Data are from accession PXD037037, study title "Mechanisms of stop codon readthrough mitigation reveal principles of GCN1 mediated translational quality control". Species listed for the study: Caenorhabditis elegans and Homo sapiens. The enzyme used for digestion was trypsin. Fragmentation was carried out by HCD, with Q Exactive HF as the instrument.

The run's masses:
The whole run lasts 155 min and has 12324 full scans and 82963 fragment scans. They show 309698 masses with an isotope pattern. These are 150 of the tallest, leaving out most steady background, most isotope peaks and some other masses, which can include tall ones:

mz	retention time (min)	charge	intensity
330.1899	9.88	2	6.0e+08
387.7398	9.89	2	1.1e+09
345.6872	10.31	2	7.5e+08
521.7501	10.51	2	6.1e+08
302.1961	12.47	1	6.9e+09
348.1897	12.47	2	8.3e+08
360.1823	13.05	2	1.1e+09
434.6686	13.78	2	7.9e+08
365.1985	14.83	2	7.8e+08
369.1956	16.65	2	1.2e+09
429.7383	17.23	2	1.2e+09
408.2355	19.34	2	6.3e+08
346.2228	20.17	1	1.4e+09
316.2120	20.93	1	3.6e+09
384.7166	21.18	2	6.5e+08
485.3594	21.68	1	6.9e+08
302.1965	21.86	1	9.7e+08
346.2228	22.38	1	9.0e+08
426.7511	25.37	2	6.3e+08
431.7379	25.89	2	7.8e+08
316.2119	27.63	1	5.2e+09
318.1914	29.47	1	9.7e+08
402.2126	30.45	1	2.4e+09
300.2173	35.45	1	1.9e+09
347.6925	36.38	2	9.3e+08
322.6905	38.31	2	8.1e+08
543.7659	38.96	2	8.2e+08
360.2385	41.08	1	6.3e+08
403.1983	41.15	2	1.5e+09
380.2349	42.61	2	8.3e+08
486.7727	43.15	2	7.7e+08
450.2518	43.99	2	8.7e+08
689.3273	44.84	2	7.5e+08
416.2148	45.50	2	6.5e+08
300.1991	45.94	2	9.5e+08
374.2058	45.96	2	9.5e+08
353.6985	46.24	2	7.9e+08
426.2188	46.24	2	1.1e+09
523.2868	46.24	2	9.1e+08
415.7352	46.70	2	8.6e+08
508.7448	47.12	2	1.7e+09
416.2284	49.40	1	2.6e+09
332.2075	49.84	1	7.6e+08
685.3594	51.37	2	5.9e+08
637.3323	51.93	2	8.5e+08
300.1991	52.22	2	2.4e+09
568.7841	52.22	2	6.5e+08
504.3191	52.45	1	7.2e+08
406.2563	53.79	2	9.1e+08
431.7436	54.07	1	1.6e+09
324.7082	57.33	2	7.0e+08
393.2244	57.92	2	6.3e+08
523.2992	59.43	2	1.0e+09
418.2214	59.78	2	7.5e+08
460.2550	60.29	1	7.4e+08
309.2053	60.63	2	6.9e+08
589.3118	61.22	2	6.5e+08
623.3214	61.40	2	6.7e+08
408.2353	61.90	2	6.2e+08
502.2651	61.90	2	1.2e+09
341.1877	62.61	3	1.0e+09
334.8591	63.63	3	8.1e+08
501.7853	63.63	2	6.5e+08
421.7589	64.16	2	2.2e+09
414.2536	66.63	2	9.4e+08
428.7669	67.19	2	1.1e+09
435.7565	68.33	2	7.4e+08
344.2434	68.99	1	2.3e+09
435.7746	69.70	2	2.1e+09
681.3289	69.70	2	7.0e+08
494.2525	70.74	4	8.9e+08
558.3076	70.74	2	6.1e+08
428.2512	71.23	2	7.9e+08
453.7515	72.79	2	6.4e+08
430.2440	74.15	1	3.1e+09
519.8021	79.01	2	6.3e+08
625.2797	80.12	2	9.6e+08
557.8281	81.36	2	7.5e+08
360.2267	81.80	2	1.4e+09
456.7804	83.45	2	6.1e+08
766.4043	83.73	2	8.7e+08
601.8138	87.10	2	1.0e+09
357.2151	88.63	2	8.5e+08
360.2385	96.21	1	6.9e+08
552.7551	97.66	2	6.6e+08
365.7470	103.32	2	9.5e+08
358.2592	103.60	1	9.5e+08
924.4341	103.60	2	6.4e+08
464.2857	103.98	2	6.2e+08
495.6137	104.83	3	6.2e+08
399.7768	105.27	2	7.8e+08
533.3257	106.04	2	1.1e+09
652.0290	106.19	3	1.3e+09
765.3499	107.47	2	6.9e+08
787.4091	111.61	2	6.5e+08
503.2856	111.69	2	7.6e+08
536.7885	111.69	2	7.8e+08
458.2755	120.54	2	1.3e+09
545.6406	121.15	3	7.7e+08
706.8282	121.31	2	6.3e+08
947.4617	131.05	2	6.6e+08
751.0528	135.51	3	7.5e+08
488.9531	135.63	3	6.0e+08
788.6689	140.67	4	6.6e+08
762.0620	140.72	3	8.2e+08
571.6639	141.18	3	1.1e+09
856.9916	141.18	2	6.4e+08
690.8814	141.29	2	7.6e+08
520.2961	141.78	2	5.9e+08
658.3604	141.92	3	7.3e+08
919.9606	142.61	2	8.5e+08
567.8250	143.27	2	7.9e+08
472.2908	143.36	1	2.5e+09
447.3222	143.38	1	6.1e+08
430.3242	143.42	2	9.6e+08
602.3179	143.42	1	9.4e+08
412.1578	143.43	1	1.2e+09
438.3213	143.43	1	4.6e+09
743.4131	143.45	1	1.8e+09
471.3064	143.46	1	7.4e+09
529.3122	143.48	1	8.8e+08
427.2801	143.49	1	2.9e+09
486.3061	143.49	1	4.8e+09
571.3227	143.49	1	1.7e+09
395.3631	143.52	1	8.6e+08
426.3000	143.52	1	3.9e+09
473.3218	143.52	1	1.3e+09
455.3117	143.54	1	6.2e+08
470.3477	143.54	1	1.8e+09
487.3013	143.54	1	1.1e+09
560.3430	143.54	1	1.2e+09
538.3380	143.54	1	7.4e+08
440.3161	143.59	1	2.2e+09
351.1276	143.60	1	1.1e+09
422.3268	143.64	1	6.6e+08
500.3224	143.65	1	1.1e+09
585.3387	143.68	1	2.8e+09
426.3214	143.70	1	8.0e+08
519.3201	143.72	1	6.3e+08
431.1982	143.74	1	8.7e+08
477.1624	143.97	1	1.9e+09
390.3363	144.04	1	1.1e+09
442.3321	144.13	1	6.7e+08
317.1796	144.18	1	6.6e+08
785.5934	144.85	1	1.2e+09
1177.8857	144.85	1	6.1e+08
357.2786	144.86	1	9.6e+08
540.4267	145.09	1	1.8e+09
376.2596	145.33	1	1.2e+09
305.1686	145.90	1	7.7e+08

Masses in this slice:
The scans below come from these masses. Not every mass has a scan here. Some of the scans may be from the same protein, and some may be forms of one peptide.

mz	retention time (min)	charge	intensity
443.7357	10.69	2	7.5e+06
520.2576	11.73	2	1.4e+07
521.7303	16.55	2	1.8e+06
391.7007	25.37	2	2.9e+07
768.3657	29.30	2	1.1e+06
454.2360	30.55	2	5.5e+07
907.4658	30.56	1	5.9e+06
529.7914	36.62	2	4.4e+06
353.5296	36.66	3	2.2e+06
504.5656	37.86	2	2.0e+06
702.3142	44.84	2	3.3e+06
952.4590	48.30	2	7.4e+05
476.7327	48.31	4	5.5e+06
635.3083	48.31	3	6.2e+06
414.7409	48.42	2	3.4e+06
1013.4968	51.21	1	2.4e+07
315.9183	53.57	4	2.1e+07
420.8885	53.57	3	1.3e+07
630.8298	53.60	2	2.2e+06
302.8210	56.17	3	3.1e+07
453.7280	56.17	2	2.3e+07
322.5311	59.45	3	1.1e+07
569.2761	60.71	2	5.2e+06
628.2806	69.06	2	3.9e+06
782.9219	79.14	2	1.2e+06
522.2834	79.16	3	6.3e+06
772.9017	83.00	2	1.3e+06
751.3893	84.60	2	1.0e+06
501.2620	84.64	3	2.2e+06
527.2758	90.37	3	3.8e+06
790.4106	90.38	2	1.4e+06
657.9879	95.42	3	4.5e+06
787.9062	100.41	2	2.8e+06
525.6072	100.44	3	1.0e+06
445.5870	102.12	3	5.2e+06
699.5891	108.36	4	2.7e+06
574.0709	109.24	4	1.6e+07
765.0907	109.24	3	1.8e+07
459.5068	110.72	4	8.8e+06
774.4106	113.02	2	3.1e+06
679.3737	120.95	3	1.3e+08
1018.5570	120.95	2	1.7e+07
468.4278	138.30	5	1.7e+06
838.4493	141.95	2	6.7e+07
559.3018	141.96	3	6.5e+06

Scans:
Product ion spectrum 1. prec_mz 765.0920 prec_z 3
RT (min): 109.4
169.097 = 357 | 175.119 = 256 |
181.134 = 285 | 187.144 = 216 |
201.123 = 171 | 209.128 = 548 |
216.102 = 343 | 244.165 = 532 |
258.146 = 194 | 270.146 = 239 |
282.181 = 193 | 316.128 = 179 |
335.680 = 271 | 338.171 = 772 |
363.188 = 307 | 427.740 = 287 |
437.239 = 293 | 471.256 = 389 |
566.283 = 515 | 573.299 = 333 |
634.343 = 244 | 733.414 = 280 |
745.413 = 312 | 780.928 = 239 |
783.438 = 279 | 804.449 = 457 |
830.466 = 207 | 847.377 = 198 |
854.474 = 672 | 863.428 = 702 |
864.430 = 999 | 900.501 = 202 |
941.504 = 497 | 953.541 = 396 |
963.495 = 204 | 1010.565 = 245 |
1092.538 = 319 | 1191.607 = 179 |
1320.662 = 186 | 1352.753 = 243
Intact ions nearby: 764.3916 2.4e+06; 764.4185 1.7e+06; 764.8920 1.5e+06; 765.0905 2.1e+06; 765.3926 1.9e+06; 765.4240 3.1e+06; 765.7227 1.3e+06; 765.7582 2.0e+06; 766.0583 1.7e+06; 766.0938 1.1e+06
Peak identities:
854.474 → b8+
941.504 → y9+
804.449 → y8+
953.541 → b9+
471.256 → y9++
573.299 → b5+
745.413 → b14++
363.188 → y3+
427.740 → b8++
733.414 → y7+
783.438 → b7+
335.680 → b6++
1010.565 → b10+
634.343 → y6+
1352.753 → b13+
780.928 → b15++
830.466 → b16++
900.501 → b18-H2O++
258.146 → y2-H2O+
282.181 → internal PLA
201.123 → internal LS
Peptide matches:
#1 TRVSEPLAVGQTIHAVGTLSEK (99%)
Source protein: Galectin (lec-5, G5EFI4)

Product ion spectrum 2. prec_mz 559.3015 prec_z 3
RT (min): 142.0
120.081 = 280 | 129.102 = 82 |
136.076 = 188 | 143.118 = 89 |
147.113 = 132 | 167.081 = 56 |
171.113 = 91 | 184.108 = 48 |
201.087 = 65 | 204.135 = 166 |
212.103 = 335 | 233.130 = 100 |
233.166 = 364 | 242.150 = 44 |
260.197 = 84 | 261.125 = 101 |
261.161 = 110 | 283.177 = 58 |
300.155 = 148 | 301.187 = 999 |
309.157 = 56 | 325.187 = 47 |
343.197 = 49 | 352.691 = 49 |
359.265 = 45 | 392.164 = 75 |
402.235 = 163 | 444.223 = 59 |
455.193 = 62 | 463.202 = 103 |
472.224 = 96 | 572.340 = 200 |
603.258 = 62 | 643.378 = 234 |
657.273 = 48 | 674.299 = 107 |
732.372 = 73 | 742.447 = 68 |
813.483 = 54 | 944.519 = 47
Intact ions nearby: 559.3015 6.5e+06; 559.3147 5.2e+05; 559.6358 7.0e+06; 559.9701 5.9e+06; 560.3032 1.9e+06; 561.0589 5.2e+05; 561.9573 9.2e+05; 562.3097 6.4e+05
Peak identities:
301.187 → y3+
233.166 → a2+
212.103 → internal PN
120.081 → immonium F
643.378 → y7+
572.340 → y6+
136.076 → immonium Y
204.135 → y2+
402.235 → y4+
147.113 → y1+
261.161 → b2+
674.299 → internal PNPYMA
463.202 → internal PYMA
261.125 → internal PY
233.130 → internal PY-CO
171.113 → internal AV
143.118 → internal AV-CO
129.102 → y1-H2O+
392.164 → internal PYM
732.372 → b6+
742.447 → y8+
603.258 → internal PNPYM
283.177 → y3-H2O+
309.157 → internal PNP
813.483 → y9+
343.197 → internal AGLT
184.108 → internal PN-CO
944.519 → y10+
242.150 → internal AVA
Peptide matches:
#1 IFPNPYMAVAGLTPGK (99%)
Source protein: Galectin (lec-5, G5EFI4)

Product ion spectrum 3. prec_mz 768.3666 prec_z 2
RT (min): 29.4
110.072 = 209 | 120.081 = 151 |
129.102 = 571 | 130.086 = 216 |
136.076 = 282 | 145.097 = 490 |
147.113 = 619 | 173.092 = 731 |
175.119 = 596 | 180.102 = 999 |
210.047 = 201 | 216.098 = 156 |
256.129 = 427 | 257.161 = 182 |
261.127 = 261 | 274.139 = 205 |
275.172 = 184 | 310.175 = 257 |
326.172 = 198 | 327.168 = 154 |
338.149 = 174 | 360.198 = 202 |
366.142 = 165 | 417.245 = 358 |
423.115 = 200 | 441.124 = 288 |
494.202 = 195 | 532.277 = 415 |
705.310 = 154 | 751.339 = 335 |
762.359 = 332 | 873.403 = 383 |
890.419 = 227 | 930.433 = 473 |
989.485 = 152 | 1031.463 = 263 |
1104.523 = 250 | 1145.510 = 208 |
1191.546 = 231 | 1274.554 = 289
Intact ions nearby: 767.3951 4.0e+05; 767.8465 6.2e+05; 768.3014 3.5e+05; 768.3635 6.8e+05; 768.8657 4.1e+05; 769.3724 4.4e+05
Peak identities:
173.092 → b2+
147.113 → y1+
129.102 → y1-H2O+
145.097 → a2+
256.129 → b3-H2O+
532.277 → y5+
873.403 → y8-NH3+
417.245 → y4+
762.359 → y7+
1104.523 → y10+
1191.546 → y11+
890.419 → y8+
130.086 → y1-NH3+
274.139 → b3+
327.168 → b4-H2O+
989.485 → y9+
Peptide matches:
#1 TATASDVQTEN(deam)GNVK (99%)
Source protein: KH domain-containing protein akap-1 (akap-1, Q09285)

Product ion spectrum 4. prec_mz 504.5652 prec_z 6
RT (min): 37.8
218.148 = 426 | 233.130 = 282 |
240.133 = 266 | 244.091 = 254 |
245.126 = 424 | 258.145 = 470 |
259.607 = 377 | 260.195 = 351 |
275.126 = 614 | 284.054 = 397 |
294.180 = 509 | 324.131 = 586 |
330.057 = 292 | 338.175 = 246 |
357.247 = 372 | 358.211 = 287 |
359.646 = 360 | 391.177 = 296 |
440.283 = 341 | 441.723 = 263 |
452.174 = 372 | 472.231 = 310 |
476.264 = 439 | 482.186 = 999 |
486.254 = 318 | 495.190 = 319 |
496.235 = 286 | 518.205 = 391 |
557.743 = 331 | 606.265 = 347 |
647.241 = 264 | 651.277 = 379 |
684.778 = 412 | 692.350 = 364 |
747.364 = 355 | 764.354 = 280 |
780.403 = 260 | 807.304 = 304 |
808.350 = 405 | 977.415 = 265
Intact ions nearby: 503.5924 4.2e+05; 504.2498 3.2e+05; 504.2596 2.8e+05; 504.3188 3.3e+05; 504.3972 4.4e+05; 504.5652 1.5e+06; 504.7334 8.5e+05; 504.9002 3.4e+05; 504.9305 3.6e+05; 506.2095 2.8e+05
Peak identities:
275.126 → b2+
324.131 → b5++
258.145 → y2-H2O+
684.778 → b13++
518.205 → b4+
259.607 → b4++
359.646 → b6++
606.265 → y10++
557.743 → y9++
977.415 → y8+
647.241 → b5+
244.091 → internal AGD
Peptide matches:
#1 HHENEAGDAAHAQIIESPHHENASYEK picked at isotope +1 (90%)
Source protein: KH domain-containing protein akap-1 (akap-1, Q09285)

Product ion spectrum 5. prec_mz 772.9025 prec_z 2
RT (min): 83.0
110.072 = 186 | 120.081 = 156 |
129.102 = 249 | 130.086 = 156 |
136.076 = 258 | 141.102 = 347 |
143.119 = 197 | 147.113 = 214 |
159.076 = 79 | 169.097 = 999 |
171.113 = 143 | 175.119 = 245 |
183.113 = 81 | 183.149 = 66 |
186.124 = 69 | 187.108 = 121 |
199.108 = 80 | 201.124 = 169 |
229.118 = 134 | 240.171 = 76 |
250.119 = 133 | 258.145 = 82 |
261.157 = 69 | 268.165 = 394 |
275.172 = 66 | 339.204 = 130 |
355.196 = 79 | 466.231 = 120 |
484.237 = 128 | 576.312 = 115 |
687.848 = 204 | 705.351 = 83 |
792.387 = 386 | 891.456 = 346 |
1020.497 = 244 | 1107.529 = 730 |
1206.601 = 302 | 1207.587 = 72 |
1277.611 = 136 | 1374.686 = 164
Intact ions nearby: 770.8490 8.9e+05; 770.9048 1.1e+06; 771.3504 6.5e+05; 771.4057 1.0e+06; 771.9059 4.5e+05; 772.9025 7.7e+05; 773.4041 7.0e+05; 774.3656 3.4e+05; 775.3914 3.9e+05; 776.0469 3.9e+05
Peak identities:
169.097 → internal PA
1107.529 → y10+
268.165 → b3+
792.387 → y7+
141.102 → internal PA-CO
891.456 → y8+
1206.601 → y11+
175.119 → y1+
1020.497 → y9+
687.848 → y13++
143.119 → a2+
201.124 → internal LS
1374.686 → y13+
171.113 → b2+
229.118 → internal EV
339.204 → b4+
484.237 → internal PAVSE
187.108 → internal VS
576.312 → y5+
705.351 → y6+
258.145 → internal AVS
183.113 → internal LS-H2O
355.196 → internal PAVS
240.171 → a3+
Peptide matches:
#1 AVPAVSEVSESNLSR (99%)
Source protein: 63 kDa sperm flagellar membrane protein (CELE_ZC247.1, G5EBP5)

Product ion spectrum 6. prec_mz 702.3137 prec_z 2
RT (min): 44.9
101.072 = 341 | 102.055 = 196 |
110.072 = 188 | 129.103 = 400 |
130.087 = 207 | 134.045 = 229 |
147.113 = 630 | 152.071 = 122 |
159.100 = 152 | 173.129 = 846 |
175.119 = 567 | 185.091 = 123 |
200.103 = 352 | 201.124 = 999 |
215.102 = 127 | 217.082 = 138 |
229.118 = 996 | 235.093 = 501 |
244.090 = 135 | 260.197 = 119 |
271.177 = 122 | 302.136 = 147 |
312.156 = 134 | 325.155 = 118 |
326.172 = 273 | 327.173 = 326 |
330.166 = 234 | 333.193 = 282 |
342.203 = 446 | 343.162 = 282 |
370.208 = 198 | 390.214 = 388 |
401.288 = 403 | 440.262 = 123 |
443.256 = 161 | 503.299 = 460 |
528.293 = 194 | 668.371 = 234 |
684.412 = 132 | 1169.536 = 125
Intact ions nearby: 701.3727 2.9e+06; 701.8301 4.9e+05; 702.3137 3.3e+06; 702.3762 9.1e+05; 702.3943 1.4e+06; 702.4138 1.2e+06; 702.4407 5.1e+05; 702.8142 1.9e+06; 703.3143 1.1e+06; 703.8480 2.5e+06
Peak identities:
201.124 → b2+
173.129 → a2+
235.093 → y2+
342.203 → internal VEI
330.166 → b3+
134.045 → y1+
102.055 → immonium E
110.072 → immonium H
217.082 → y2-H2O+
312.156 → b3-H2O+
1169.536 → b10+
Peptide matches:
#1 TVEIHTETEETD (80%)
#2 none of these (20%)
Source protein: KH domain-containing protein akap-1 (akap-1, Q09285), if the peptide is right

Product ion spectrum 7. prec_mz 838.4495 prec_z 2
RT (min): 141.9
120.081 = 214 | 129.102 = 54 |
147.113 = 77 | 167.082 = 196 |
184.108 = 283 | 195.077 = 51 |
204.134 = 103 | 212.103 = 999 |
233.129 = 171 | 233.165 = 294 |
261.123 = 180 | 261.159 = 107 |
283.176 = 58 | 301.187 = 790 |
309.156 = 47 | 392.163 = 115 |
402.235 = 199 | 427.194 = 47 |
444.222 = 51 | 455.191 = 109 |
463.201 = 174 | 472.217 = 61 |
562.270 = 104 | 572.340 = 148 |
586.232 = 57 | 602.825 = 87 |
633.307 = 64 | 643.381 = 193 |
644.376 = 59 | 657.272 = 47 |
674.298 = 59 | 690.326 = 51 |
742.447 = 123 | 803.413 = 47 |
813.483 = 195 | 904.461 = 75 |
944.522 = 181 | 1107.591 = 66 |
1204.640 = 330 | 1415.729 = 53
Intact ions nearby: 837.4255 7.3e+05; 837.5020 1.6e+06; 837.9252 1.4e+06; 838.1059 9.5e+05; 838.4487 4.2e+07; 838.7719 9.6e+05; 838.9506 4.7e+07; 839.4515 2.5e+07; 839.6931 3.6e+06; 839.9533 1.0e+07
Same neutral mass as scan 2, in a different charge state and at about the same time. Recurring here: that scan's y2+, y3+, y4+, y6+, y7+, y8+, y9+ and y10+.
Peak identities:
212.103 → internal PN
301.187 → y3+
1204.640 → y12+
233.165 → a2+
184.108 → internal PN-CO
120.081 → immonium F
402.235 → y4+
813.483 → y9+
643.381 → y7+
944.522 → y10+
261.123 → internal PY
463.201 → internal PYMA
233.129 → internal PY-CO
572.340 → y6+
742.447 → y8+
392.163 → internal PYM
261.159 → b2+
562.270 → internal PYMAV
204.134 → y2+
602.825 → y12++
147.113 → y1+
1107.591 → y11+
633.307 → internal PYMAVA
472.217 → internal PNPY
674.298 → internal PNPYMA
283.176 → y3-H2O+
129.102 → y1-H2O+
1415.729 → y14+
309.156 → internal PNP
Peptide matches:
#1 IFPNPYMAVAGLTPGK (99%)
Source protein: Galectin (lec-5, G5EFI4)

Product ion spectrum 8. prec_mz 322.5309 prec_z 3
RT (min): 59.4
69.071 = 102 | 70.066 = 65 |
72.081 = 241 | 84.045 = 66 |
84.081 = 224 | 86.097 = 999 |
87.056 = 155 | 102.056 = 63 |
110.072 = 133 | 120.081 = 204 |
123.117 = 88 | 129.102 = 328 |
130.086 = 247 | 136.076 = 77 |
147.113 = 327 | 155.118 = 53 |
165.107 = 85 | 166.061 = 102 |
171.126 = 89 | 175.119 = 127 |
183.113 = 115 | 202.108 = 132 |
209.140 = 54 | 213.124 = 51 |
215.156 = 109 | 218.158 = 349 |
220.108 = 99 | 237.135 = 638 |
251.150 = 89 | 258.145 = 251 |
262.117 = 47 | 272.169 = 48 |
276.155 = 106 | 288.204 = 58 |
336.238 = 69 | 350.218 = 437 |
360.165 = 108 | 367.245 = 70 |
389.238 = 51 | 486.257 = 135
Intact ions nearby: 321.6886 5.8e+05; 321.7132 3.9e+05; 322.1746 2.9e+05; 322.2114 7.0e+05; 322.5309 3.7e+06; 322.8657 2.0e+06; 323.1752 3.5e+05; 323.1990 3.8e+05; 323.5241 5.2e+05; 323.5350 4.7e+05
Peak identities: -
Peptide matches: unknown

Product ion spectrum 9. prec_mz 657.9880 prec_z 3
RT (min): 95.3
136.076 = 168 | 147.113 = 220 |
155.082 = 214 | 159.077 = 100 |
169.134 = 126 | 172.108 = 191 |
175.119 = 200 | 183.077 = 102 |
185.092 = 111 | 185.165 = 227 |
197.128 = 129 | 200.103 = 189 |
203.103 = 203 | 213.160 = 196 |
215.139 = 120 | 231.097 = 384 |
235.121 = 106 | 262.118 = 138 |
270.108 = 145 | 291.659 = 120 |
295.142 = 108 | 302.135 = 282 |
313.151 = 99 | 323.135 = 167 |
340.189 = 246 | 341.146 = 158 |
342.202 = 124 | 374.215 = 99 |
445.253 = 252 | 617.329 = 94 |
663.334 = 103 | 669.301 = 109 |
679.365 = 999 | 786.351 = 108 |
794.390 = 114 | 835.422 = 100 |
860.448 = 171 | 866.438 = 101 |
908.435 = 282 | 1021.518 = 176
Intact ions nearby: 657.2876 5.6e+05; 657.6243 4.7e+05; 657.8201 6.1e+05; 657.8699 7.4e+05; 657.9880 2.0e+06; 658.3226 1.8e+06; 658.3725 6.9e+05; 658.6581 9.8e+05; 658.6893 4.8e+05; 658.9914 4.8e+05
Peak identities:
679.365 → y6+
908.435 → y8+
445.253 → y4+
340.189 → y6++
175.119 → y1+
172.108 → a2+
200.103 → b2+
1021.518 → y9+
341.146 → b4-NH3+
270.108 → b3-NH3+
262.118 → internal FN
291.659 → y5++
794.390 → y7+
786.351 → b9-H2O+
235.121 → internal PH
183.077 → b2-NH3+
159.077 → internal AS
374.215 → y3+
Peptide matches:
#1 QASAAGGFNFLNDPHAQAR (99%)
Source protein: Transcription factor unc-37 (unc-37, O02482)

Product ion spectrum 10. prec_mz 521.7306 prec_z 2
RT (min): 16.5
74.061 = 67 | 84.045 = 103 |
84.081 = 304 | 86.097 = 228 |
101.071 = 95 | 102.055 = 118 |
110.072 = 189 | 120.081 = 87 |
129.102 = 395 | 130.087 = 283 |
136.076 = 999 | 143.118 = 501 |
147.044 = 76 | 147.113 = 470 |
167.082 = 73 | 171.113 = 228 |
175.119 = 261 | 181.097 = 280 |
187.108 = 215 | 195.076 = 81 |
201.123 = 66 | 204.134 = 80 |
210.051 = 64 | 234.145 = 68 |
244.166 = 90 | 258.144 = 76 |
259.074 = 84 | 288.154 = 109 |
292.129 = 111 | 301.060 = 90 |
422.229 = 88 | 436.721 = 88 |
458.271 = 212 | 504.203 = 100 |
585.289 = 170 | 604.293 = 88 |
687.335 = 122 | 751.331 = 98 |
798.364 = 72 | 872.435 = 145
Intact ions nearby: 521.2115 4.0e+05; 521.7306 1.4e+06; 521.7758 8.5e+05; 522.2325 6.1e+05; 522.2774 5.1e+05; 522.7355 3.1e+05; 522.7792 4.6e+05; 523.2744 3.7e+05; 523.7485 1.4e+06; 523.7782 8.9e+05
Peak identities:
136.076 → immonium Y
147.113 → y1+
129.102 → y1-H2O+
84.081 → immonium K-NH3
130.087 → y1-NH3+
687.335 → y6-CH4SO+
102.055 → immonium E
292.129 → b2+
84.045 → immonium E-H2O
751.331 → y6+
101.071 → immonium Q
604.293 → y5+
Peptide matches:
#1 YQM(ox)EDNVK (90%)
Source protein: Endophilin-A homolog (unc-57, B1V8A0)

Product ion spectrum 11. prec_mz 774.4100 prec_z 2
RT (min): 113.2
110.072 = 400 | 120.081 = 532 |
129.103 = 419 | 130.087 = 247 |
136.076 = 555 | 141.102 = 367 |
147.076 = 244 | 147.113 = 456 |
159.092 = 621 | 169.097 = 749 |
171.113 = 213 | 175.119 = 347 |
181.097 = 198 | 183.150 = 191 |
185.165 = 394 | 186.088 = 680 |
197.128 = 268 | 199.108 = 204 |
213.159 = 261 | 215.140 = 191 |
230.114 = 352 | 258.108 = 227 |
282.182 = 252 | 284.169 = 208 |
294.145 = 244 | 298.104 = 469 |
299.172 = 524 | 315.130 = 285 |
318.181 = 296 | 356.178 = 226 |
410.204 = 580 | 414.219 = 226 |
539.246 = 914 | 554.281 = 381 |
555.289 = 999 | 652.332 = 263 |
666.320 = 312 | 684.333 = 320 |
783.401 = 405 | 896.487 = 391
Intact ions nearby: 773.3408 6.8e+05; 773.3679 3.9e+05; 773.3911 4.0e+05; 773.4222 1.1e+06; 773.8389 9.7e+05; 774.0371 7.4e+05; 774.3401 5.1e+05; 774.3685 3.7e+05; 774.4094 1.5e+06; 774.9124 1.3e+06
Peak identities:
555.289 → y5+
539.246 → b5+
410.204 → b4+
299.172 → internal IGQ
147.113 → y1+
129.103 → y1-H2O+
783.401 → y7+
110.072 → immonium H
896.487 → y8+
684.333 → y6+
666.320 → y6-H2O+
315.130 → internal GQE
197.128 → a2+
652.332 → b6+
130.087 → y1-NH3+
284.169 → y2+
Peptide matches:
#1 (pyro)-QIGQELLVEPSSHK (99%)
Source protein: Anion exchange protein (abts-1, B3WFV9)

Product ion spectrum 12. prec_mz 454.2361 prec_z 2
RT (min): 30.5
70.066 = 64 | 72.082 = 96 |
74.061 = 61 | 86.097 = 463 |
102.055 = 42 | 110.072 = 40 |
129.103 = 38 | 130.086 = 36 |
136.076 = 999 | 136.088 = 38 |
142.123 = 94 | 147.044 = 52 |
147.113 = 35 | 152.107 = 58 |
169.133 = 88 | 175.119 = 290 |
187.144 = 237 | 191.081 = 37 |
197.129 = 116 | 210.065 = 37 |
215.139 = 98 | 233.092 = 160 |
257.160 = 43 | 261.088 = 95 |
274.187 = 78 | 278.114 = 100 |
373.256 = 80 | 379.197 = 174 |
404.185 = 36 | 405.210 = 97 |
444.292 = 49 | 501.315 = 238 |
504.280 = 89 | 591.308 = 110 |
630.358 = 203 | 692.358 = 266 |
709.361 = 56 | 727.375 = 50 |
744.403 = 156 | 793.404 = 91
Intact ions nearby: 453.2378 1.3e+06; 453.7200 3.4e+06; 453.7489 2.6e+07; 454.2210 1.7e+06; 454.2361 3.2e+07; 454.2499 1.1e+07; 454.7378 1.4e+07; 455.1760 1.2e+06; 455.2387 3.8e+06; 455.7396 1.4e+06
Peak identities:
136.076 → immonium Y
175.119 → y1+
501.315 → y5+
630.358 → y6+
744.403 → y7+
278.114 → b2+
72.082 → immonium V
261.088 → b2-NH3+
373.256 → y3+
274.187 → y2+
727.375 → y7-NH3+
444.292 → y4+
257.160 → y2-NH3+
102.055 → immonium E
Peptide matches:
#1 YNEGAVVR (99%)
Source protein: Galectin (lec-5, G5EFI4)

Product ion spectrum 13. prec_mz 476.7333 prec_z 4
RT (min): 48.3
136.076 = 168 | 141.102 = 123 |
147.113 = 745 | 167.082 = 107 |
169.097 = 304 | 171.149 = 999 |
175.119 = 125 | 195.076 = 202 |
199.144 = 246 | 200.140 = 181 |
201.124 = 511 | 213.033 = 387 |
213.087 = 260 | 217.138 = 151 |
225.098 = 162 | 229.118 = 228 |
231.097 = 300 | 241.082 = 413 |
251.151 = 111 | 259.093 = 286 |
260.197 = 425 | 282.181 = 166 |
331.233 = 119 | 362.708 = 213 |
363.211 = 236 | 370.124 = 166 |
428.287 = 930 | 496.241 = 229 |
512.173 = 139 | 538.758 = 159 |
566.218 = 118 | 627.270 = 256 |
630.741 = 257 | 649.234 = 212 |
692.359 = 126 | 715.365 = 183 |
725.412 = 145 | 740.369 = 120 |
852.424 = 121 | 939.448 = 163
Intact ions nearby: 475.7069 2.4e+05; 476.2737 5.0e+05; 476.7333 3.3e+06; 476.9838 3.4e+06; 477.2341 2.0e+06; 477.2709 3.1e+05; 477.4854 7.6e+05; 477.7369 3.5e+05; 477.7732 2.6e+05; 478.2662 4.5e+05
Peak identities:
171.149 → a2+
428.287 → y4+
147.113 → y1+
260.197 → y2+
199.144 → b2+
715.365 → y7+
282.181 → internal PAL
939.448 → y9+
538.758 → y10++
852.424 → y8+
331.233 → y3+
Peptide matches:
#1 VVEEEEIHSHGDDPALK (99%)
Source protein: Anion exchange protein (abts-1, B3WFV9)

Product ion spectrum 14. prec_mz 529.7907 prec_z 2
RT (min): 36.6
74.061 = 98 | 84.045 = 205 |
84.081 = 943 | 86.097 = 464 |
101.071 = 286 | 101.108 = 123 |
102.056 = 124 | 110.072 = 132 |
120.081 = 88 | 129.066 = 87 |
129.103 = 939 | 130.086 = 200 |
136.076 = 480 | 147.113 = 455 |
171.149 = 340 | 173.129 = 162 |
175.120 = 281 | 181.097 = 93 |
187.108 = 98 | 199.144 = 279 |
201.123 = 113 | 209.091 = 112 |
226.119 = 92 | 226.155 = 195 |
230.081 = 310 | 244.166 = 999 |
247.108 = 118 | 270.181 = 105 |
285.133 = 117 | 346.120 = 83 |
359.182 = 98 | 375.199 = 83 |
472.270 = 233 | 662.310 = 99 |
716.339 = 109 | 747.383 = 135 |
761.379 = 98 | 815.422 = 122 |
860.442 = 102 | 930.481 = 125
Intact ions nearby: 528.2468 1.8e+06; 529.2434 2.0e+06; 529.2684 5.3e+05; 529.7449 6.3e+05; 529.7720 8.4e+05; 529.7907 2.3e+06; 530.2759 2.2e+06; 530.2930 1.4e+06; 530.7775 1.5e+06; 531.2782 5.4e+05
Peak identities:
244.166 → y2+
84.081 → immonium K-NH3
129.103 → y1-H2O+
86.097 → immonium L/I
147.113 → y1+
472.270 → y4+
84.045 → immonium E-H2O
130.086 → y1-NH3+
226.155 → y2-H2O+
930.481 → y8+
102.056 → immonium E
101.108 → a1+
815.422 → b7+
716.339 → b6+
Peptide matches:
#1 KSEEIEVPK (99%)
Source protein: KH domain-containing protein akap-1 (akap-1, Q09285)

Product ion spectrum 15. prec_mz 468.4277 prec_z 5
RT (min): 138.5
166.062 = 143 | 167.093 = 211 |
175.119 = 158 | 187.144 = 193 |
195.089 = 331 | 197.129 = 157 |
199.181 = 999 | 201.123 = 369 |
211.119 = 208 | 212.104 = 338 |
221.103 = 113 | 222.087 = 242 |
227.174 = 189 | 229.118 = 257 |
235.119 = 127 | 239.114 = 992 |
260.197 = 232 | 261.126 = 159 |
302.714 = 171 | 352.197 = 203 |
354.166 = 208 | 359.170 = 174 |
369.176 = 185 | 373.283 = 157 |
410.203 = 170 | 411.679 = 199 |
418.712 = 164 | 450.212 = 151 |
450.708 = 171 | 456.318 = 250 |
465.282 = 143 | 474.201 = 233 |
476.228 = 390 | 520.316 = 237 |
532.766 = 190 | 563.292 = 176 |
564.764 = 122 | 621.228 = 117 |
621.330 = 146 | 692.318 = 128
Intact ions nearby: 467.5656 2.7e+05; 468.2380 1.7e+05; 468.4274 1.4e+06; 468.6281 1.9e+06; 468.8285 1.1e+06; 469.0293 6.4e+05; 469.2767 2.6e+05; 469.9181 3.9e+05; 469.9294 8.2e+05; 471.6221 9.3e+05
Peak identities: -
Peptide matches: unassigned

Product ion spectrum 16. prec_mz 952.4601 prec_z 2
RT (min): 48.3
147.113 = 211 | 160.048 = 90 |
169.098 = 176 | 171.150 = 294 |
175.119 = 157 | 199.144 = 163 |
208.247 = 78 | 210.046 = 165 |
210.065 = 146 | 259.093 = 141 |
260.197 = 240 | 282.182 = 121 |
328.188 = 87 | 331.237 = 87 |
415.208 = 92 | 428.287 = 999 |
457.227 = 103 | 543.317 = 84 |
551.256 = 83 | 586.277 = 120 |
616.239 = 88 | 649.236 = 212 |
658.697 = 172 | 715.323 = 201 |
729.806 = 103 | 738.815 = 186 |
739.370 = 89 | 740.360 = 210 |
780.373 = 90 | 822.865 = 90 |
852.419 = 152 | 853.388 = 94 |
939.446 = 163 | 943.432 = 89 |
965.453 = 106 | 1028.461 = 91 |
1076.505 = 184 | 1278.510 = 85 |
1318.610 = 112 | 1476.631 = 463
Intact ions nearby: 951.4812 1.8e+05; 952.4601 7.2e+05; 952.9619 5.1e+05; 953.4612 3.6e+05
The same neutral mass as scan 13, at another charge and at about the same time. The peaks in common include scan 13's b2+, y1+, y2+, y3+, y4+, y8+ and y9+.
Peak identities:
428.287 → y4+
1476.631 → b13+
171.150 → a2+
260.197 → y2+
147.113 → y1+
715.323 → b6+
738.815 → b13++
1076.505 → y10+
169.098 → internal PA
199.144 → b2+
939.446 → y9+
852.419 → y8+
259.093 → internal EE
282.182 → internal PAL
586.277 → b5+
965.453 → b8+
457.227 → b4+
729.806 → b13-H2O++
853.388 → y15++
822.865 → b15++
943.432 → precursor-H2O++
328.188 → b3+
331.237 → y3+
543.317 → y5+
Peptide matches:
#1 VVEEEEIHSHGDDPALK (99%)
Source protein: Anion exchange protein (abts-1, B3WFV9)

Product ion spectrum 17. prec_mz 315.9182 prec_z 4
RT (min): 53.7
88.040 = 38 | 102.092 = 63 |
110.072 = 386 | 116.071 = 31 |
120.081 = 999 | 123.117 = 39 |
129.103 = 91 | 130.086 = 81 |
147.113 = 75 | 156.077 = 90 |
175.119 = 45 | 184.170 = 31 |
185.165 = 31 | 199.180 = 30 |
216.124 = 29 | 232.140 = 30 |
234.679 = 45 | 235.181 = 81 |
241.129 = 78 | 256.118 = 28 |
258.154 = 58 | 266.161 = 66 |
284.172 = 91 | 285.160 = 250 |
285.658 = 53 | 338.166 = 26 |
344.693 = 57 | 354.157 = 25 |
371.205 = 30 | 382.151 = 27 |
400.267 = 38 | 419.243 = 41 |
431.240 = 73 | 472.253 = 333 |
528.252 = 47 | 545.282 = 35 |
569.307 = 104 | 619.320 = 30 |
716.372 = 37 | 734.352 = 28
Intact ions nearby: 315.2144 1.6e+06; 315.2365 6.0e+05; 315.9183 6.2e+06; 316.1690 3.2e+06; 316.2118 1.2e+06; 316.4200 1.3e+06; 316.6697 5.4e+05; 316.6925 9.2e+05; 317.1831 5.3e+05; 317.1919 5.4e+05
Peak identities:
120.081 → immonium F
110.072 → immonium H
472.253 → internal TRVD
569.307 → b5+
129.103 → y1-H2O+
284.172 → y2+
130.086 → y1-NH3+
147.113 → y1+
431.240 → y3+
266.161 → y2-H2O+
258.154 → internal TR
528.252 → y4-NH3+
88.040 → immonium D
716.372 → b6+
545.282 → y4+
371.205 → internal RVD
216.124 → y3++
338.166 → y5-NH3++
Peptide matches:
#1 PTRVDFNFHK (99%)
Source protein: Galectin (lec-5, G5EFI4)

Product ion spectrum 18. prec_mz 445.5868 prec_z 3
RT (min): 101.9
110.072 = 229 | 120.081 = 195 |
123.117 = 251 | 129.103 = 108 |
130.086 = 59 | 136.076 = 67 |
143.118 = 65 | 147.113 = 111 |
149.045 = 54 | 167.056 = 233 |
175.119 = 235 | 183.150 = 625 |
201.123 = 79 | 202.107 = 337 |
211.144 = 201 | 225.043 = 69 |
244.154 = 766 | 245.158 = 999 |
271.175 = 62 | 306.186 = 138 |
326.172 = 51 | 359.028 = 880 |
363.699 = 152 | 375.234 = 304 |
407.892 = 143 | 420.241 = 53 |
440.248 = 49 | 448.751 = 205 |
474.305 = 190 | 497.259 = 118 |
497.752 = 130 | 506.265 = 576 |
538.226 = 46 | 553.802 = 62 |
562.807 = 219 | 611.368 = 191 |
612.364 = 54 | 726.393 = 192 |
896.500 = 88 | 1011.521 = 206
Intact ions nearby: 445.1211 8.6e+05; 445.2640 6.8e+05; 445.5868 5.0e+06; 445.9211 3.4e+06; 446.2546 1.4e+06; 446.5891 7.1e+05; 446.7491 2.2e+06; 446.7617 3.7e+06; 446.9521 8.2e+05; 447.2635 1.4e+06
Peak identities:
183.150 → a2+
506.265 → y9++
375.234 → y3+
175.119 → y1+
110.072 → immonium H
562.807 → y10++
1011.521 → y9+
448.751 → y8++
211.144 → b2+
726.393 → y6+
611.368 → y5+
474.305 → y4+
363.699 → y6++
407.892 → y11+++
306.186 → y5++
497.752 → y9-NH3++
497.259 → y9-H2O++
896.500 → y8+
201.123 → internal SI
553.802 → y10-H2O++
271.175 → y2-NH3+
420.241 → y7++
326.172 → internal PLD
Peptide matches:
#1 LPLDGIDHVSIR (99%)
Source protein: Galectin (lec-5, G5EFI4)

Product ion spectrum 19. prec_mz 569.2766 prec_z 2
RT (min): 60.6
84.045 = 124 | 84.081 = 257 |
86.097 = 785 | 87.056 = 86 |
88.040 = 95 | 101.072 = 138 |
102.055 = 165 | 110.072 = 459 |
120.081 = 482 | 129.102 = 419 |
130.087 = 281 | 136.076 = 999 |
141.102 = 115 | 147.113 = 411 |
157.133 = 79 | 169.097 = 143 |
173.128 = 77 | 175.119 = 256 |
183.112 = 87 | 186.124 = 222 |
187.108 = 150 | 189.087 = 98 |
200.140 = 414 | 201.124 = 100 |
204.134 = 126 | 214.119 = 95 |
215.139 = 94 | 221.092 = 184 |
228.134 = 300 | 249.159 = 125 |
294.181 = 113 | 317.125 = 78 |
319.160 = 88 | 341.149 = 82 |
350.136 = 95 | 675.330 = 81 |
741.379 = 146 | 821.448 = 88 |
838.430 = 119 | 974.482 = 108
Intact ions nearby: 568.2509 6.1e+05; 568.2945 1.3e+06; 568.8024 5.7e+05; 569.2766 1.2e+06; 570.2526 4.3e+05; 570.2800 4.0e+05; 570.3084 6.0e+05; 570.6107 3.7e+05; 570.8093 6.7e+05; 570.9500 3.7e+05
Peak identities:
136.076 → immonium Y
86.097 → immonium L/I
129.102 → y1-H2O+
147.113 → y1+
130.087 → y1-NH3+
84.081 → immonium K-NH3
186.124 → y2-H2O+
221.092 → b2+
102.055 → immonium E
187.108 → y2-NH3+
204.134 → y2+
84.045 → immonium E-H2O
974.482 → y9+
88.040 → immonium D
350.136 → b3+
319.160 → y3+
87.056 → immonium N
675.330 → y6+
Peptide matches:
#1 YGEIENLDGK (99%)
Source protein: Uncharacterized protein (CELE_F17C11.11, Q9BI97)

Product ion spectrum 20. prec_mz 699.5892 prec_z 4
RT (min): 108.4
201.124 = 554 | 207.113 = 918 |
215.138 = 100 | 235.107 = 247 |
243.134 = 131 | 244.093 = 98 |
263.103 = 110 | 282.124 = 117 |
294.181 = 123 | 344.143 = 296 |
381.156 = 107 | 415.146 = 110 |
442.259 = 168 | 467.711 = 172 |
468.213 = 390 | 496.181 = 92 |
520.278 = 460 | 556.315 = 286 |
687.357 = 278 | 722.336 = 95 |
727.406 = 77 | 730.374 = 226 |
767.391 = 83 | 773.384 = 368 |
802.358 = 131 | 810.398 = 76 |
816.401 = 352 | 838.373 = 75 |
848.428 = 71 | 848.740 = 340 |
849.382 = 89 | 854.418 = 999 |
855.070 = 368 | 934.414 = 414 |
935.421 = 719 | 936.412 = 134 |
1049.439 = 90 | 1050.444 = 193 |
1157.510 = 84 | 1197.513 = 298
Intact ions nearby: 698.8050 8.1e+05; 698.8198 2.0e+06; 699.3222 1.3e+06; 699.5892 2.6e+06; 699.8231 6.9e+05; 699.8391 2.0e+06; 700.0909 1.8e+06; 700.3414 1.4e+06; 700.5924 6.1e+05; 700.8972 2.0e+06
Peak identities:
854.418 → y22+++
207.113 → a2+
773.384 → y20+++
816.401 → y21+++
1197.513 → b21-NH3++
344.143 → internal DID
556.315 → y10++
687.357 → y18+++
235.107 → b2+
730.374 → y19+++
442.259 → y8++
244.093 → internal NE
727.406 → y7+
Peptide matches:
#1 SFNEEEFRLNESSDIDRSPASPLR (90%)
Source protein: KH domain-containing protein akap-1 (akap-1, Q09285)

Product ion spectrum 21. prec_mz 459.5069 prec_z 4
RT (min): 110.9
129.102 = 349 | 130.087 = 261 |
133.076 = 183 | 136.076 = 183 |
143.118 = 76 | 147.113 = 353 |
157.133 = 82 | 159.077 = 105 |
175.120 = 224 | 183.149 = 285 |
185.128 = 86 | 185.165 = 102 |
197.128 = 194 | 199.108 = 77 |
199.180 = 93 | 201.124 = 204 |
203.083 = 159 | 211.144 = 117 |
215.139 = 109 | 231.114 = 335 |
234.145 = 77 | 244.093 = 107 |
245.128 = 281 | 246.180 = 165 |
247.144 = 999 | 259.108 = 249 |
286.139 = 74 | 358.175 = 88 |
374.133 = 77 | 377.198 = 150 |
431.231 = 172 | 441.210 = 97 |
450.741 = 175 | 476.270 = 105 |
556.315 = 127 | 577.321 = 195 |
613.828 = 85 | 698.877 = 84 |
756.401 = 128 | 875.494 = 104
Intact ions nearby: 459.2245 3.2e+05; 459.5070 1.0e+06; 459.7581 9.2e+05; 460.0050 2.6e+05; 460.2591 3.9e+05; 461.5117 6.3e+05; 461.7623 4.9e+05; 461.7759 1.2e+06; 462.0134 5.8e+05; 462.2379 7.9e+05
Relative to scan 18, the neutral mass is about 500.26 Da heavier. Recurring here: scan 18's b2+. Shifted by that mass, divided by the ion's charge: scan 18's y3+ to 875.494 (y8+ here), y5++ to 556.315 (y10++ here), y6++ to 613.828 (y11++ here), y8++ to 698.877 (y13++ here), y9++ to 756.401 (y14++ here).
Peak identities:
147.113 → y1+
129.102 → y1-H2O+
183.149 → a2+
130.087 → y1-NH3+
431.231 → b8++
756.401 → y14++
556.315 → y10++
211.144 → b2+
875.494 → y8+
613.828 → y11++
698.877 → y13++
234.145 → y2+
286.139 → internal LDG
Peptide matches:
#1 LPLDGIDHVSIRGDLSK (99%)
Source protein: Galectin (lec-5, G5EFI4)

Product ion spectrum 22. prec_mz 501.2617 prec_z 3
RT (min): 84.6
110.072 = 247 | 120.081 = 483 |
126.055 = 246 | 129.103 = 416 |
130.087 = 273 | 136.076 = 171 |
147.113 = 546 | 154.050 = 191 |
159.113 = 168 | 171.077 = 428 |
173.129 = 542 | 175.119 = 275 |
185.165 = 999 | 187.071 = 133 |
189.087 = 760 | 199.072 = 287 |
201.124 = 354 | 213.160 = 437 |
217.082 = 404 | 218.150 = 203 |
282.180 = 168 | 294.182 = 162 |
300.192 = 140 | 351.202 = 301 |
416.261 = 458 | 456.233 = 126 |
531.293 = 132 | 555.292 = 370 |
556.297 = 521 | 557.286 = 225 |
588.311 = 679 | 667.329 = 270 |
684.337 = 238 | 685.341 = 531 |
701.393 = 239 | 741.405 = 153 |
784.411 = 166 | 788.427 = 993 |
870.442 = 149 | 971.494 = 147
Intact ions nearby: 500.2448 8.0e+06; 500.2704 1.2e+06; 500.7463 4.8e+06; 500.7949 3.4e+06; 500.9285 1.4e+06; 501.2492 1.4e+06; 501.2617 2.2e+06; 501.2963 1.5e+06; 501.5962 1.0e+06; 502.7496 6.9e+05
Peak identities:
189.087 → a2+
217.082 → b2+
199.072 → b2-H2O+
175.119 → y1+
110.072 → immonium H
557.286 → y5+
741.405 → y7+
870.442 → y8+
971.494 → y9+
456.233 → y4+
Peptide matches:
#1 SETVITEALTGHSR picked at isotope +1 (99%)
Source protein: Beclin homolog (bec-1, Q22592)

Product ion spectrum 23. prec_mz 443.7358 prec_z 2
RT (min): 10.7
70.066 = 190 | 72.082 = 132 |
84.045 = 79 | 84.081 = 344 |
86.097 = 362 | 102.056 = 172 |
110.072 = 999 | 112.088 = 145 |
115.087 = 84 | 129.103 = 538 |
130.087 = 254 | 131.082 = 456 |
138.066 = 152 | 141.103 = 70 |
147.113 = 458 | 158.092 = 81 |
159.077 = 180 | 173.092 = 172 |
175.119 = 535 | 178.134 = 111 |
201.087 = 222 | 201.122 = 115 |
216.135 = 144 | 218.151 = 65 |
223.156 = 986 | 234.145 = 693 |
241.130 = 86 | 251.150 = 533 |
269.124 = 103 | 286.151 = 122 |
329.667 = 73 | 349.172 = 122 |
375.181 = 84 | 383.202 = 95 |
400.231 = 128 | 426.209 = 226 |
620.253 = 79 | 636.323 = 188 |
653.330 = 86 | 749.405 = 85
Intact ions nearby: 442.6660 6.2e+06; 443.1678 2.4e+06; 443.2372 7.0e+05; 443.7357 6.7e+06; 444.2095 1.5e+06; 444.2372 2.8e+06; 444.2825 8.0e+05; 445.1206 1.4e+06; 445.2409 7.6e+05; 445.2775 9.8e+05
Peak identities:
110.072 → immonium H
223.156 → a2+
234.145 → y2+
129.103 → y1-H2O+
251.150 → b2+
147.113 → y1+
86.097 → immonium L/I
84.081 → immonium K-NH3
130.087 → y1-NH3+
636.323 → y6+
216.135 → y2-H2O+
72.082 → immonium V
349.172 → y3+
653.330 → b6+
749.405 → y7+
Peptide matches:
#1 HITSVDSK (99%)
Source protein: Anion exchange protein (abts-1, B3WFV9)

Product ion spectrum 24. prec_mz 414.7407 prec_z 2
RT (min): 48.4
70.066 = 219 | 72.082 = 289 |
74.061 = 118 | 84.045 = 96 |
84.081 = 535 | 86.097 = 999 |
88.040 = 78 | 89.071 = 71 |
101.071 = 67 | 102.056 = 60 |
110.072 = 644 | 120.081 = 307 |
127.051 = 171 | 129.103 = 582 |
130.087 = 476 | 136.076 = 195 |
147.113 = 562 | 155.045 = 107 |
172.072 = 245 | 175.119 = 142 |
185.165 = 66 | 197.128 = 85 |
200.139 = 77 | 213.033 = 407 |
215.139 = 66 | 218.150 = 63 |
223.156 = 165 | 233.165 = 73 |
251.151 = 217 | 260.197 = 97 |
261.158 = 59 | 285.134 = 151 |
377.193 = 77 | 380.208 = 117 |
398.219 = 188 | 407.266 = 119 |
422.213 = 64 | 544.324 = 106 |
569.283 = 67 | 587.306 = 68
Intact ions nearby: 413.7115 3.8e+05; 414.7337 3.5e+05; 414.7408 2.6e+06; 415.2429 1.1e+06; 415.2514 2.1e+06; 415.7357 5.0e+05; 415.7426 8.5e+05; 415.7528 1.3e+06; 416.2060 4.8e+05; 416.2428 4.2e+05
Peak identities:
86.097 → immonium L/I
110.072 → immonium H
129.103 → y1-H2O+
147.113 → y1+
84.081 → immonium K-NH3
130.087 → y1-NH3+
120.081 → immonium F
172.072 → b2+
251.151 → internal LH
398.219 → internal LHF
223.156 → internal LH-CO
285.134 → internal HF
407.266 → y3+
155.045 → b2-NH3+
544.324 → y4+
260.197 → y2+
233.165 → internal FL-CO
569.283 → b5+
422.213 → b4+
261.158 → internal FL
Peptide matches:
#1 GNLHFLK (98%)
Source protein: Anion exchange protein (abts-1, B3WFV9)

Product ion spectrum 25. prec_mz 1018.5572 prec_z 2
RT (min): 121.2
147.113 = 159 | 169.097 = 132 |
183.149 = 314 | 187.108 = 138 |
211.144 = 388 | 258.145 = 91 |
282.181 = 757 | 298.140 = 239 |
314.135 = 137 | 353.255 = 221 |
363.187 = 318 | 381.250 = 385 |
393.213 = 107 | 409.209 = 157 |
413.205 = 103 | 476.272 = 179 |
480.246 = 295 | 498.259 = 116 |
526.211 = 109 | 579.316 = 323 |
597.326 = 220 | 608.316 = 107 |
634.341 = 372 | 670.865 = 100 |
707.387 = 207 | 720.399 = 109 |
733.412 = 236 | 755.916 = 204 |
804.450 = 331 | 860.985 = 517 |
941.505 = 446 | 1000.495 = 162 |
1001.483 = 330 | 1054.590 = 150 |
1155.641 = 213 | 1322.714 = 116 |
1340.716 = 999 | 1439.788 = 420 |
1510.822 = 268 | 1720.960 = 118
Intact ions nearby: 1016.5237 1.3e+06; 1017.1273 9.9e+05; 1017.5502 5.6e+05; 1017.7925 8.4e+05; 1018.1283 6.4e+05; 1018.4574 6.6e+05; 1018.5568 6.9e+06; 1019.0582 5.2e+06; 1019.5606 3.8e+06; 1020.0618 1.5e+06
Compared with scan 1, this peptide measures about 257.15 Da lighter. The peaks in common include that scan's y3+, y6+, y7+, y8+ and y9+. Moved by the same mass: scan 1's b8+ to 597.326 (b6+ here).
Peak identities:
1340.716 → y13+
282.181 → internal PLA
860.985 → y17++
941.505 → y9+
1439.788 → y14+
211.144 → internal PL
381.250 → internal PLAV
634.341 → y6+
804.450 → y8+
579.316 → b6-H2O+
363.187 → y3+
183.149 → internal PL-CO
1510.822 → y15+
298.140 → b3-H2O+
733.412 → y7+
597.326 → b6+
1155.641 → y11+
755.916 → y15++
476.272 → y4+
147.113 → y1+
1054.590 → y10+
187.108 → b2+
314.135 → internal SEP
169.097 → b2-H2O+
1720.960 → y17+
1322.714 → y13-H2O+
720.399 → y14++
413.205 → b4+
670.865 → y13++
258.145 → y2-H2O+
Peptide matches:
#1 VSEPLAVGQTIHAVGTLSEK (99%)
Source protein: Galectin (lec-5, G5EFI4)

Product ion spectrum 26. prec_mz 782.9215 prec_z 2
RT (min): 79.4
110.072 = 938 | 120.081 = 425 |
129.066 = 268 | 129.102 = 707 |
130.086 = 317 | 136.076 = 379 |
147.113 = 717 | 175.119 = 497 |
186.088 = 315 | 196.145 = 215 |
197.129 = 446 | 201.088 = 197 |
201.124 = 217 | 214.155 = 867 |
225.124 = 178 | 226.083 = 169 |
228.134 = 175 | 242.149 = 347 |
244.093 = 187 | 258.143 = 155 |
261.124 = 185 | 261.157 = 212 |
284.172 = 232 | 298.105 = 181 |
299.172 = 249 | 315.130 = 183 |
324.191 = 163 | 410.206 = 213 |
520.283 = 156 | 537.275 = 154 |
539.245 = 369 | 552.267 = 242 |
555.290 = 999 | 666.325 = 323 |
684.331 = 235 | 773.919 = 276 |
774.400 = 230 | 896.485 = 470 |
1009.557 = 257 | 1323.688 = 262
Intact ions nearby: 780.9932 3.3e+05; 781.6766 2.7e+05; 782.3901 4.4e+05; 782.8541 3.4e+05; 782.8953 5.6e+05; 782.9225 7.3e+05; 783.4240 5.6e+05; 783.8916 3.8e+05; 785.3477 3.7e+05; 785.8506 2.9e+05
Compared with scan 11, the neutral mass is about 17.02 Da heavier. Recurring here: that scan's y1+, y2+, y5+, y6+ and y8+.
Peak identities:
555.290 → y5+
110.072 → immonium H
214.155 → a2+
147.113 → y1+
129.102 → y1-H2O+
896.485 → y8+
539.245 → b5-NH3+
242.149 → b2+
666.325 → y6-H2O+
130.086 → y1-NH3+
186.088 → internal GQ
773.919 → precursor-H2O++
1323.688 → y12+
299.172 → b3+
684.331 → y6+
284.172 → y2+
774.400 → precursor-NH3++
410.206 → b4-NH3+
315.130 → internal GQE
225.124 → b2-NH3+
537.275 → y5-H2O+
Peptide matches:
#1 QIGQELLVEPSSHK (99%)
Source protein: Anion exchange protein (abts-1, B3WFV9)

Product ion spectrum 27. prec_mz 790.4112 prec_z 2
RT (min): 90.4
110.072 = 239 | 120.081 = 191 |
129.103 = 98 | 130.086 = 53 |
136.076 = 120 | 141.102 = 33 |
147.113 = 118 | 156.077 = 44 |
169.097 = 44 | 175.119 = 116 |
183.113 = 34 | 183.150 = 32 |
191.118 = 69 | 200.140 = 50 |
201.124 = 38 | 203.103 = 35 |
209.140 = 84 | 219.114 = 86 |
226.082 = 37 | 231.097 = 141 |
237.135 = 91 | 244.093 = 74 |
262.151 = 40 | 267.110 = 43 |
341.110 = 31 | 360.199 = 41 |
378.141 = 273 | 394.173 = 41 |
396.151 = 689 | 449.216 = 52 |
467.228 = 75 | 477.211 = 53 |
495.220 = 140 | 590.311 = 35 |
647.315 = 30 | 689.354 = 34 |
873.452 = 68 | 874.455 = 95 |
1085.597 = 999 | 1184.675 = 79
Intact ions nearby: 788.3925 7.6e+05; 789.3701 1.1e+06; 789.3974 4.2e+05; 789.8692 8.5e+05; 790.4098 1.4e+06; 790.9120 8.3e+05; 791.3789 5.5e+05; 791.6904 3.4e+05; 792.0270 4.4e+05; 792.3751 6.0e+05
Peak identities:
1085.597 → y10+
396.151 → b3+
378.141 → b3-H2O+
110.072 → immonium H
231.097 → a2+
495.220 → b4+
175.119 → y1+
237.135 → internal HV
209.140 → internal HV-CO
1184.675 → y11+
467.228 → a4+
244.093 → internal NE
873.452 → b8-H2O+
477.211 → b4-H2O+
267.110 → internal EH
262.151 → y2+
201.124 → internal LS
226.082 → internal NE-H2O
689.354 → y6+
183.113 → internal LS-H2O
Peptide matches:
#1 EEHVPLSVLANESR (90%)
Source protein: Endophilin-A homolog (unc-57, B1V8A0)

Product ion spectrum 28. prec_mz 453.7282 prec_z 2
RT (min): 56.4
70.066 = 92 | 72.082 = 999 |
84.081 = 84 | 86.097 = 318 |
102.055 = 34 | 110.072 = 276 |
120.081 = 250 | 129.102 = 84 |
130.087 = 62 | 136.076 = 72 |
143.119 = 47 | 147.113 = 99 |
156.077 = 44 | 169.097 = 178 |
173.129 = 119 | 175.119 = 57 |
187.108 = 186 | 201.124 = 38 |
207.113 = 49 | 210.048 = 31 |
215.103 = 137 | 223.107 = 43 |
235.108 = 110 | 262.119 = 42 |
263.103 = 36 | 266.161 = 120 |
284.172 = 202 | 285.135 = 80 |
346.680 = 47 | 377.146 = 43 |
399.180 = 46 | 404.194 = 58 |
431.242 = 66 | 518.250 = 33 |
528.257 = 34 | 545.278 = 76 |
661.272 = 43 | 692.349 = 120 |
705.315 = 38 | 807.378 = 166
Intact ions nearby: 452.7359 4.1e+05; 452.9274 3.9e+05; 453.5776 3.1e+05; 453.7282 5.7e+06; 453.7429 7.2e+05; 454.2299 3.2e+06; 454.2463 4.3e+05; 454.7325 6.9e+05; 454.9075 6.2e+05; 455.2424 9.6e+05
Against scan 17, the neutral mass is about 354.20 Da lighter. The peaks in common include scan 17's y1+, y2+, y3+ and y4+. Shifted by that mass: scan 17's b5+ to 215.103 (b2+ here).
Peak identities:
72.082 → immonium V
110.072 → immonium H
120.081 → immonium F
284.172 → y2+
187.108 → a2+
807.378 → y6+
215.103 → b2+
266.161 → y2-H2O+
692.349 → y5+
235.108 → internal DF-CO
147.113 → y1+
84.081 → immonium K-NH3
129.102 → y1-H2O+
285.135 → internal FH
545.278 → y4+
431.242 → y3+
130.087 → y1-NH3+
404.194 → y6++
346.680 → y5++
399.180 → internal NFH
377.146 → internal DFN
262.119 → internal FN
263.103 → internal DF
528.257 → y4-NH3+
Peptide matches:
#1 VDFNFHK (99%)
Source protein: Galectin (lec-5, G5EFI4)

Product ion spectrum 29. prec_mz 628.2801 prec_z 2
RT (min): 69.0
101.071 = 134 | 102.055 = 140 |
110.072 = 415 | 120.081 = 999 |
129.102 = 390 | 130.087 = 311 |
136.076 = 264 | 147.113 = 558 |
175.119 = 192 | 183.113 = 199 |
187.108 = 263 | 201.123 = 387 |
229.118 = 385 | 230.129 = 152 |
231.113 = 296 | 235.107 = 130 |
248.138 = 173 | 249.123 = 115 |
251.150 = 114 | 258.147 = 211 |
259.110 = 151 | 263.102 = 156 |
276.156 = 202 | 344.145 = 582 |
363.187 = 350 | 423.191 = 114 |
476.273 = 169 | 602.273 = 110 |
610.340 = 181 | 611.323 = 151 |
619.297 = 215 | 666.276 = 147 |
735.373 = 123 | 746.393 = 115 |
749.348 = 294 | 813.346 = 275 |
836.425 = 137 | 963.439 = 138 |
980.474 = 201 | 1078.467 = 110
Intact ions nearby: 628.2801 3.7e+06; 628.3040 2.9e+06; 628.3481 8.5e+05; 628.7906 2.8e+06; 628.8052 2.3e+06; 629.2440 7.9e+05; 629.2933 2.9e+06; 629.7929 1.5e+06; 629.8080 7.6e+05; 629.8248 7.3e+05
Peak identities:
120.081 → immonium F
344.145 → b3+
147.113 → y1+
129.102 → y1-H2O+
201.123 → a2+
229.118 → b2+
130.087 → y1-NH3+
749.348 → y6-CH4SO+
813.346 → y6+
258.147 → y2-H2O+
276.156 → y2+
666.276 → y5+
102.055 → immonium E
963.439 → y8-CH4SO+
423.191 → y3+
1078.467 → y9-CH4SO+
Peptide matches:
#1 LDDVFNEM(ox)EK (99%)
Source protein: Endophilin-A homolog (unc-57, B1V8A0)
Probable second peptide in the scan: QFGSTC(cam)VLSEK [z=2] - y3+ 363.187, y4+ 476.273, y6+ 735.373, y9+ 980.474

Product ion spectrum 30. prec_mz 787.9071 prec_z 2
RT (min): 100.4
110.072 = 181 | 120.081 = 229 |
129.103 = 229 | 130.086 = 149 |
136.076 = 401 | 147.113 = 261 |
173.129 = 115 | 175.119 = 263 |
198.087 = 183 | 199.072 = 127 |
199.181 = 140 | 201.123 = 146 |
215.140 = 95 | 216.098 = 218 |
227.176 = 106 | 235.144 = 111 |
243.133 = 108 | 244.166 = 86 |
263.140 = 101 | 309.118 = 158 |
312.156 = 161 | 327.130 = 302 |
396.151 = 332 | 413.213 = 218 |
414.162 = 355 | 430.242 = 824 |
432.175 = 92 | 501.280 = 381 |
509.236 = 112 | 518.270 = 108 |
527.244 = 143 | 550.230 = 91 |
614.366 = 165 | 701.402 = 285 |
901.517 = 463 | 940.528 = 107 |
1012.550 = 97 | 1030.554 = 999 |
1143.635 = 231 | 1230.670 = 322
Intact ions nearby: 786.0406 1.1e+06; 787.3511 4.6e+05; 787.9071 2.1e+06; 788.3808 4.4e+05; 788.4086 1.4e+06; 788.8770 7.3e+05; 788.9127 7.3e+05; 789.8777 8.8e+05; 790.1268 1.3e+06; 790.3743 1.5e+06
Peak identities:
1030.554 → y10+
430.242 → y4+
901.517 → y9+
501.280 → y5+
414.162 → b4-H2O+
1230.670 → y12+
327.130 → b3-H2O+
701.402 → y7+
175.119 → y1+
1143.635 → y11+
216.098 → internal SQ
413.213 → y4-NH3+
198.087 → internal SQ-H2O
614.366 → y6+
201.123 → internal SI
527.244 → b5-H2O+
199.072 → b2-H2O+
173.129 → internal SI-CO
243.133 → internal IE
1012.550 → y10-H2O+
215.140 → internal IE-CO
432.175 → b4+
Peptide matches:
#1 ESQSIELSSLAPGTR (99%)
Source protein: Anion exchange protein (abts-1, B3WFV9)

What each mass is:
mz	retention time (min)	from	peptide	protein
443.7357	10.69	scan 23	HITSVDSK	abts-1
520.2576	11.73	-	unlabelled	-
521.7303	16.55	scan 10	YQM(ox)EDNVK	unc-57
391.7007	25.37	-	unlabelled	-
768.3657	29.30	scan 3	TATASDVQTEN(deam)GNVK	akap-1
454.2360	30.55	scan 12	YNEGAVVR	lec-5
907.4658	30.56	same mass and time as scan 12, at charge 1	YNEGAVVR	lec-5
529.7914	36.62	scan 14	KSEEIEVPK	akap-1
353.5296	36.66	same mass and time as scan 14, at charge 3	KSEEIEVPK	akap-1
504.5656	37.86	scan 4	HHENEAGDAAHAQIIESPHHENASYEK picked at isotope +1	akap-1
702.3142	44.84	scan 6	TVEIHTETEETD (uncertain)	akap-1, if the peptide is right
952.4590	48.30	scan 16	VVEEEEIHSHGDDPALK	abts-1
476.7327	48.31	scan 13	VVEEEEIHSHGDDPALK	abts-1
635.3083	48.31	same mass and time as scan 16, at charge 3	VVEEEEIHSHGDDPALK	abts-1
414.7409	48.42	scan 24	GNLHFLK	abts-1
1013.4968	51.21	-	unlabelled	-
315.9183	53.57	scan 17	PTRVDFNFHK	lec-5
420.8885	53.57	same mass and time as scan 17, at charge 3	PTRVDFNFHK	lec-5
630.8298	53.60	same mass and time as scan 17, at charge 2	PTRVDFNFHK	lec-5
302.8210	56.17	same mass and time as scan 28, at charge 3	VDFNFHK	lec-5
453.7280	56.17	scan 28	VDFNFHK	lec-5
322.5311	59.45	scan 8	unlabelled	-
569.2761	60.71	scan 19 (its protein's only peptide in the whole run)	YGEIENLDGK	Uncharacterized protein (Q9BI97) (rests on one peptide)
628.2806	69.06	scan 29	LDDVFNEM(ox)EK	unc-57
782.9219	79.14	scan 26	QIGQELLVEPSSHK	abts-1
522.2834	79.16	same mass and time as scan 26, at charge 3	QIGQELLVEPSSHK	abts-1
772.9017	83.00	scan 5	AVPAVSEVSESNLSR	63 kDa sperm flagellar membrane protein (G5EBP5)
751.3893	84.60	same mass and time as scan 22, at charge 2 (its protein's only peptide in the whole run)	SETVITEALTGHSR picked at isotope +1	bec-1 (rests on one peptide)
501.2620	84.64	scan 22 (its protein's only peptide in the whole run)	SETVITEALTGHSR picked at isotope +1	bec-1 (rests on one peptide)
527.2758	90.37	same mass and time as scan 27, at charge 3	EEHVPLSVLANESR	unc-57
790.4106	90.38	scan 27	EEHVPLSVLANESR	unc-57
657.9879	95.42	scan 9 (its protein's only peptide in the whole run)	QASAAGGFNFLNDPHAQAR	unc-37 (rests on one peptide)
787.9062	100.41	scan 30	ESQSIELSSLAPGTR	abts-1
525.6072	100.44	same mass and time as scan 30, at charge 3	ESQSIELSSLAPGTR	abts-1
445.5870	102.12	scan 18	LPLDGIDHVSIR	lec-5
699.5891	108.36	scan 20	SFNEEEFRLNESSDIDRSPASPLR	akap-1
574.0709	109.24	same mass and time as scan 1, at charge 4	TRVSEPLAVGQTIHAVGTLSEK	lec-5
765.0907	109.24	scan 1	TRVSEPLAVGQTIHAVGTLSEK	lec-5
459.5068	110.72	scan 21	LPLDGIDHVSIRGDLSK	lec-5
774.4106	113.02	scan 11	(pyro)-QIGQELLVEPSSHK	abts-1
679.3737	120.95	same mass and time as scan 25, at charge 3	VSEPLAVGQTIHAVGTLSEK	lec-5
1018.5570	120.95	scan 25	VSEPLAVGQTIHAVGTLSEK	lec-5
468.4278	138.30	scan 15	unlabelled	-
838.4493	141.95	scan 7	IFPNPYMAVAGLTPGK	lec-5
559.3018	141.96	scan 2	IFPNPYMAVAGLTPGK	lec-5

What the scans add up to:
- Scans 1, 2, 7, 12, 17, 18, 21, 25 and 28: 8 peptides of Galectin (lec-5, G5EFI4). These scans cover residues 44-75, 155-171, 181-196 and 228-235 of its 314 residues.
- Scans 3, 4, 14 and 20: 4 peptides of KH domain-containing protein akap-1 (akap-1, Q09285). These scans cover residues 151-165, 269-277, 367-390 and 462-488 of its 867 residues. Scan 6 may belong here too.
- Scans 10, 27 and 29: 3 peptides of Endophilin-A homolog (unc-57, B1V8A0). These scans cover residues 29-38, 129-136 and 251-264 of its 381 residues.
- Scans 11, 13, 16, 23, 24, 26 and 30: 5 peptides of Anion exchange protein (abts-1, B3WFV9). These scans cover residues 57-71, 323-329, 458-471, 476-492 and 1138-1145 of its 1215 residues.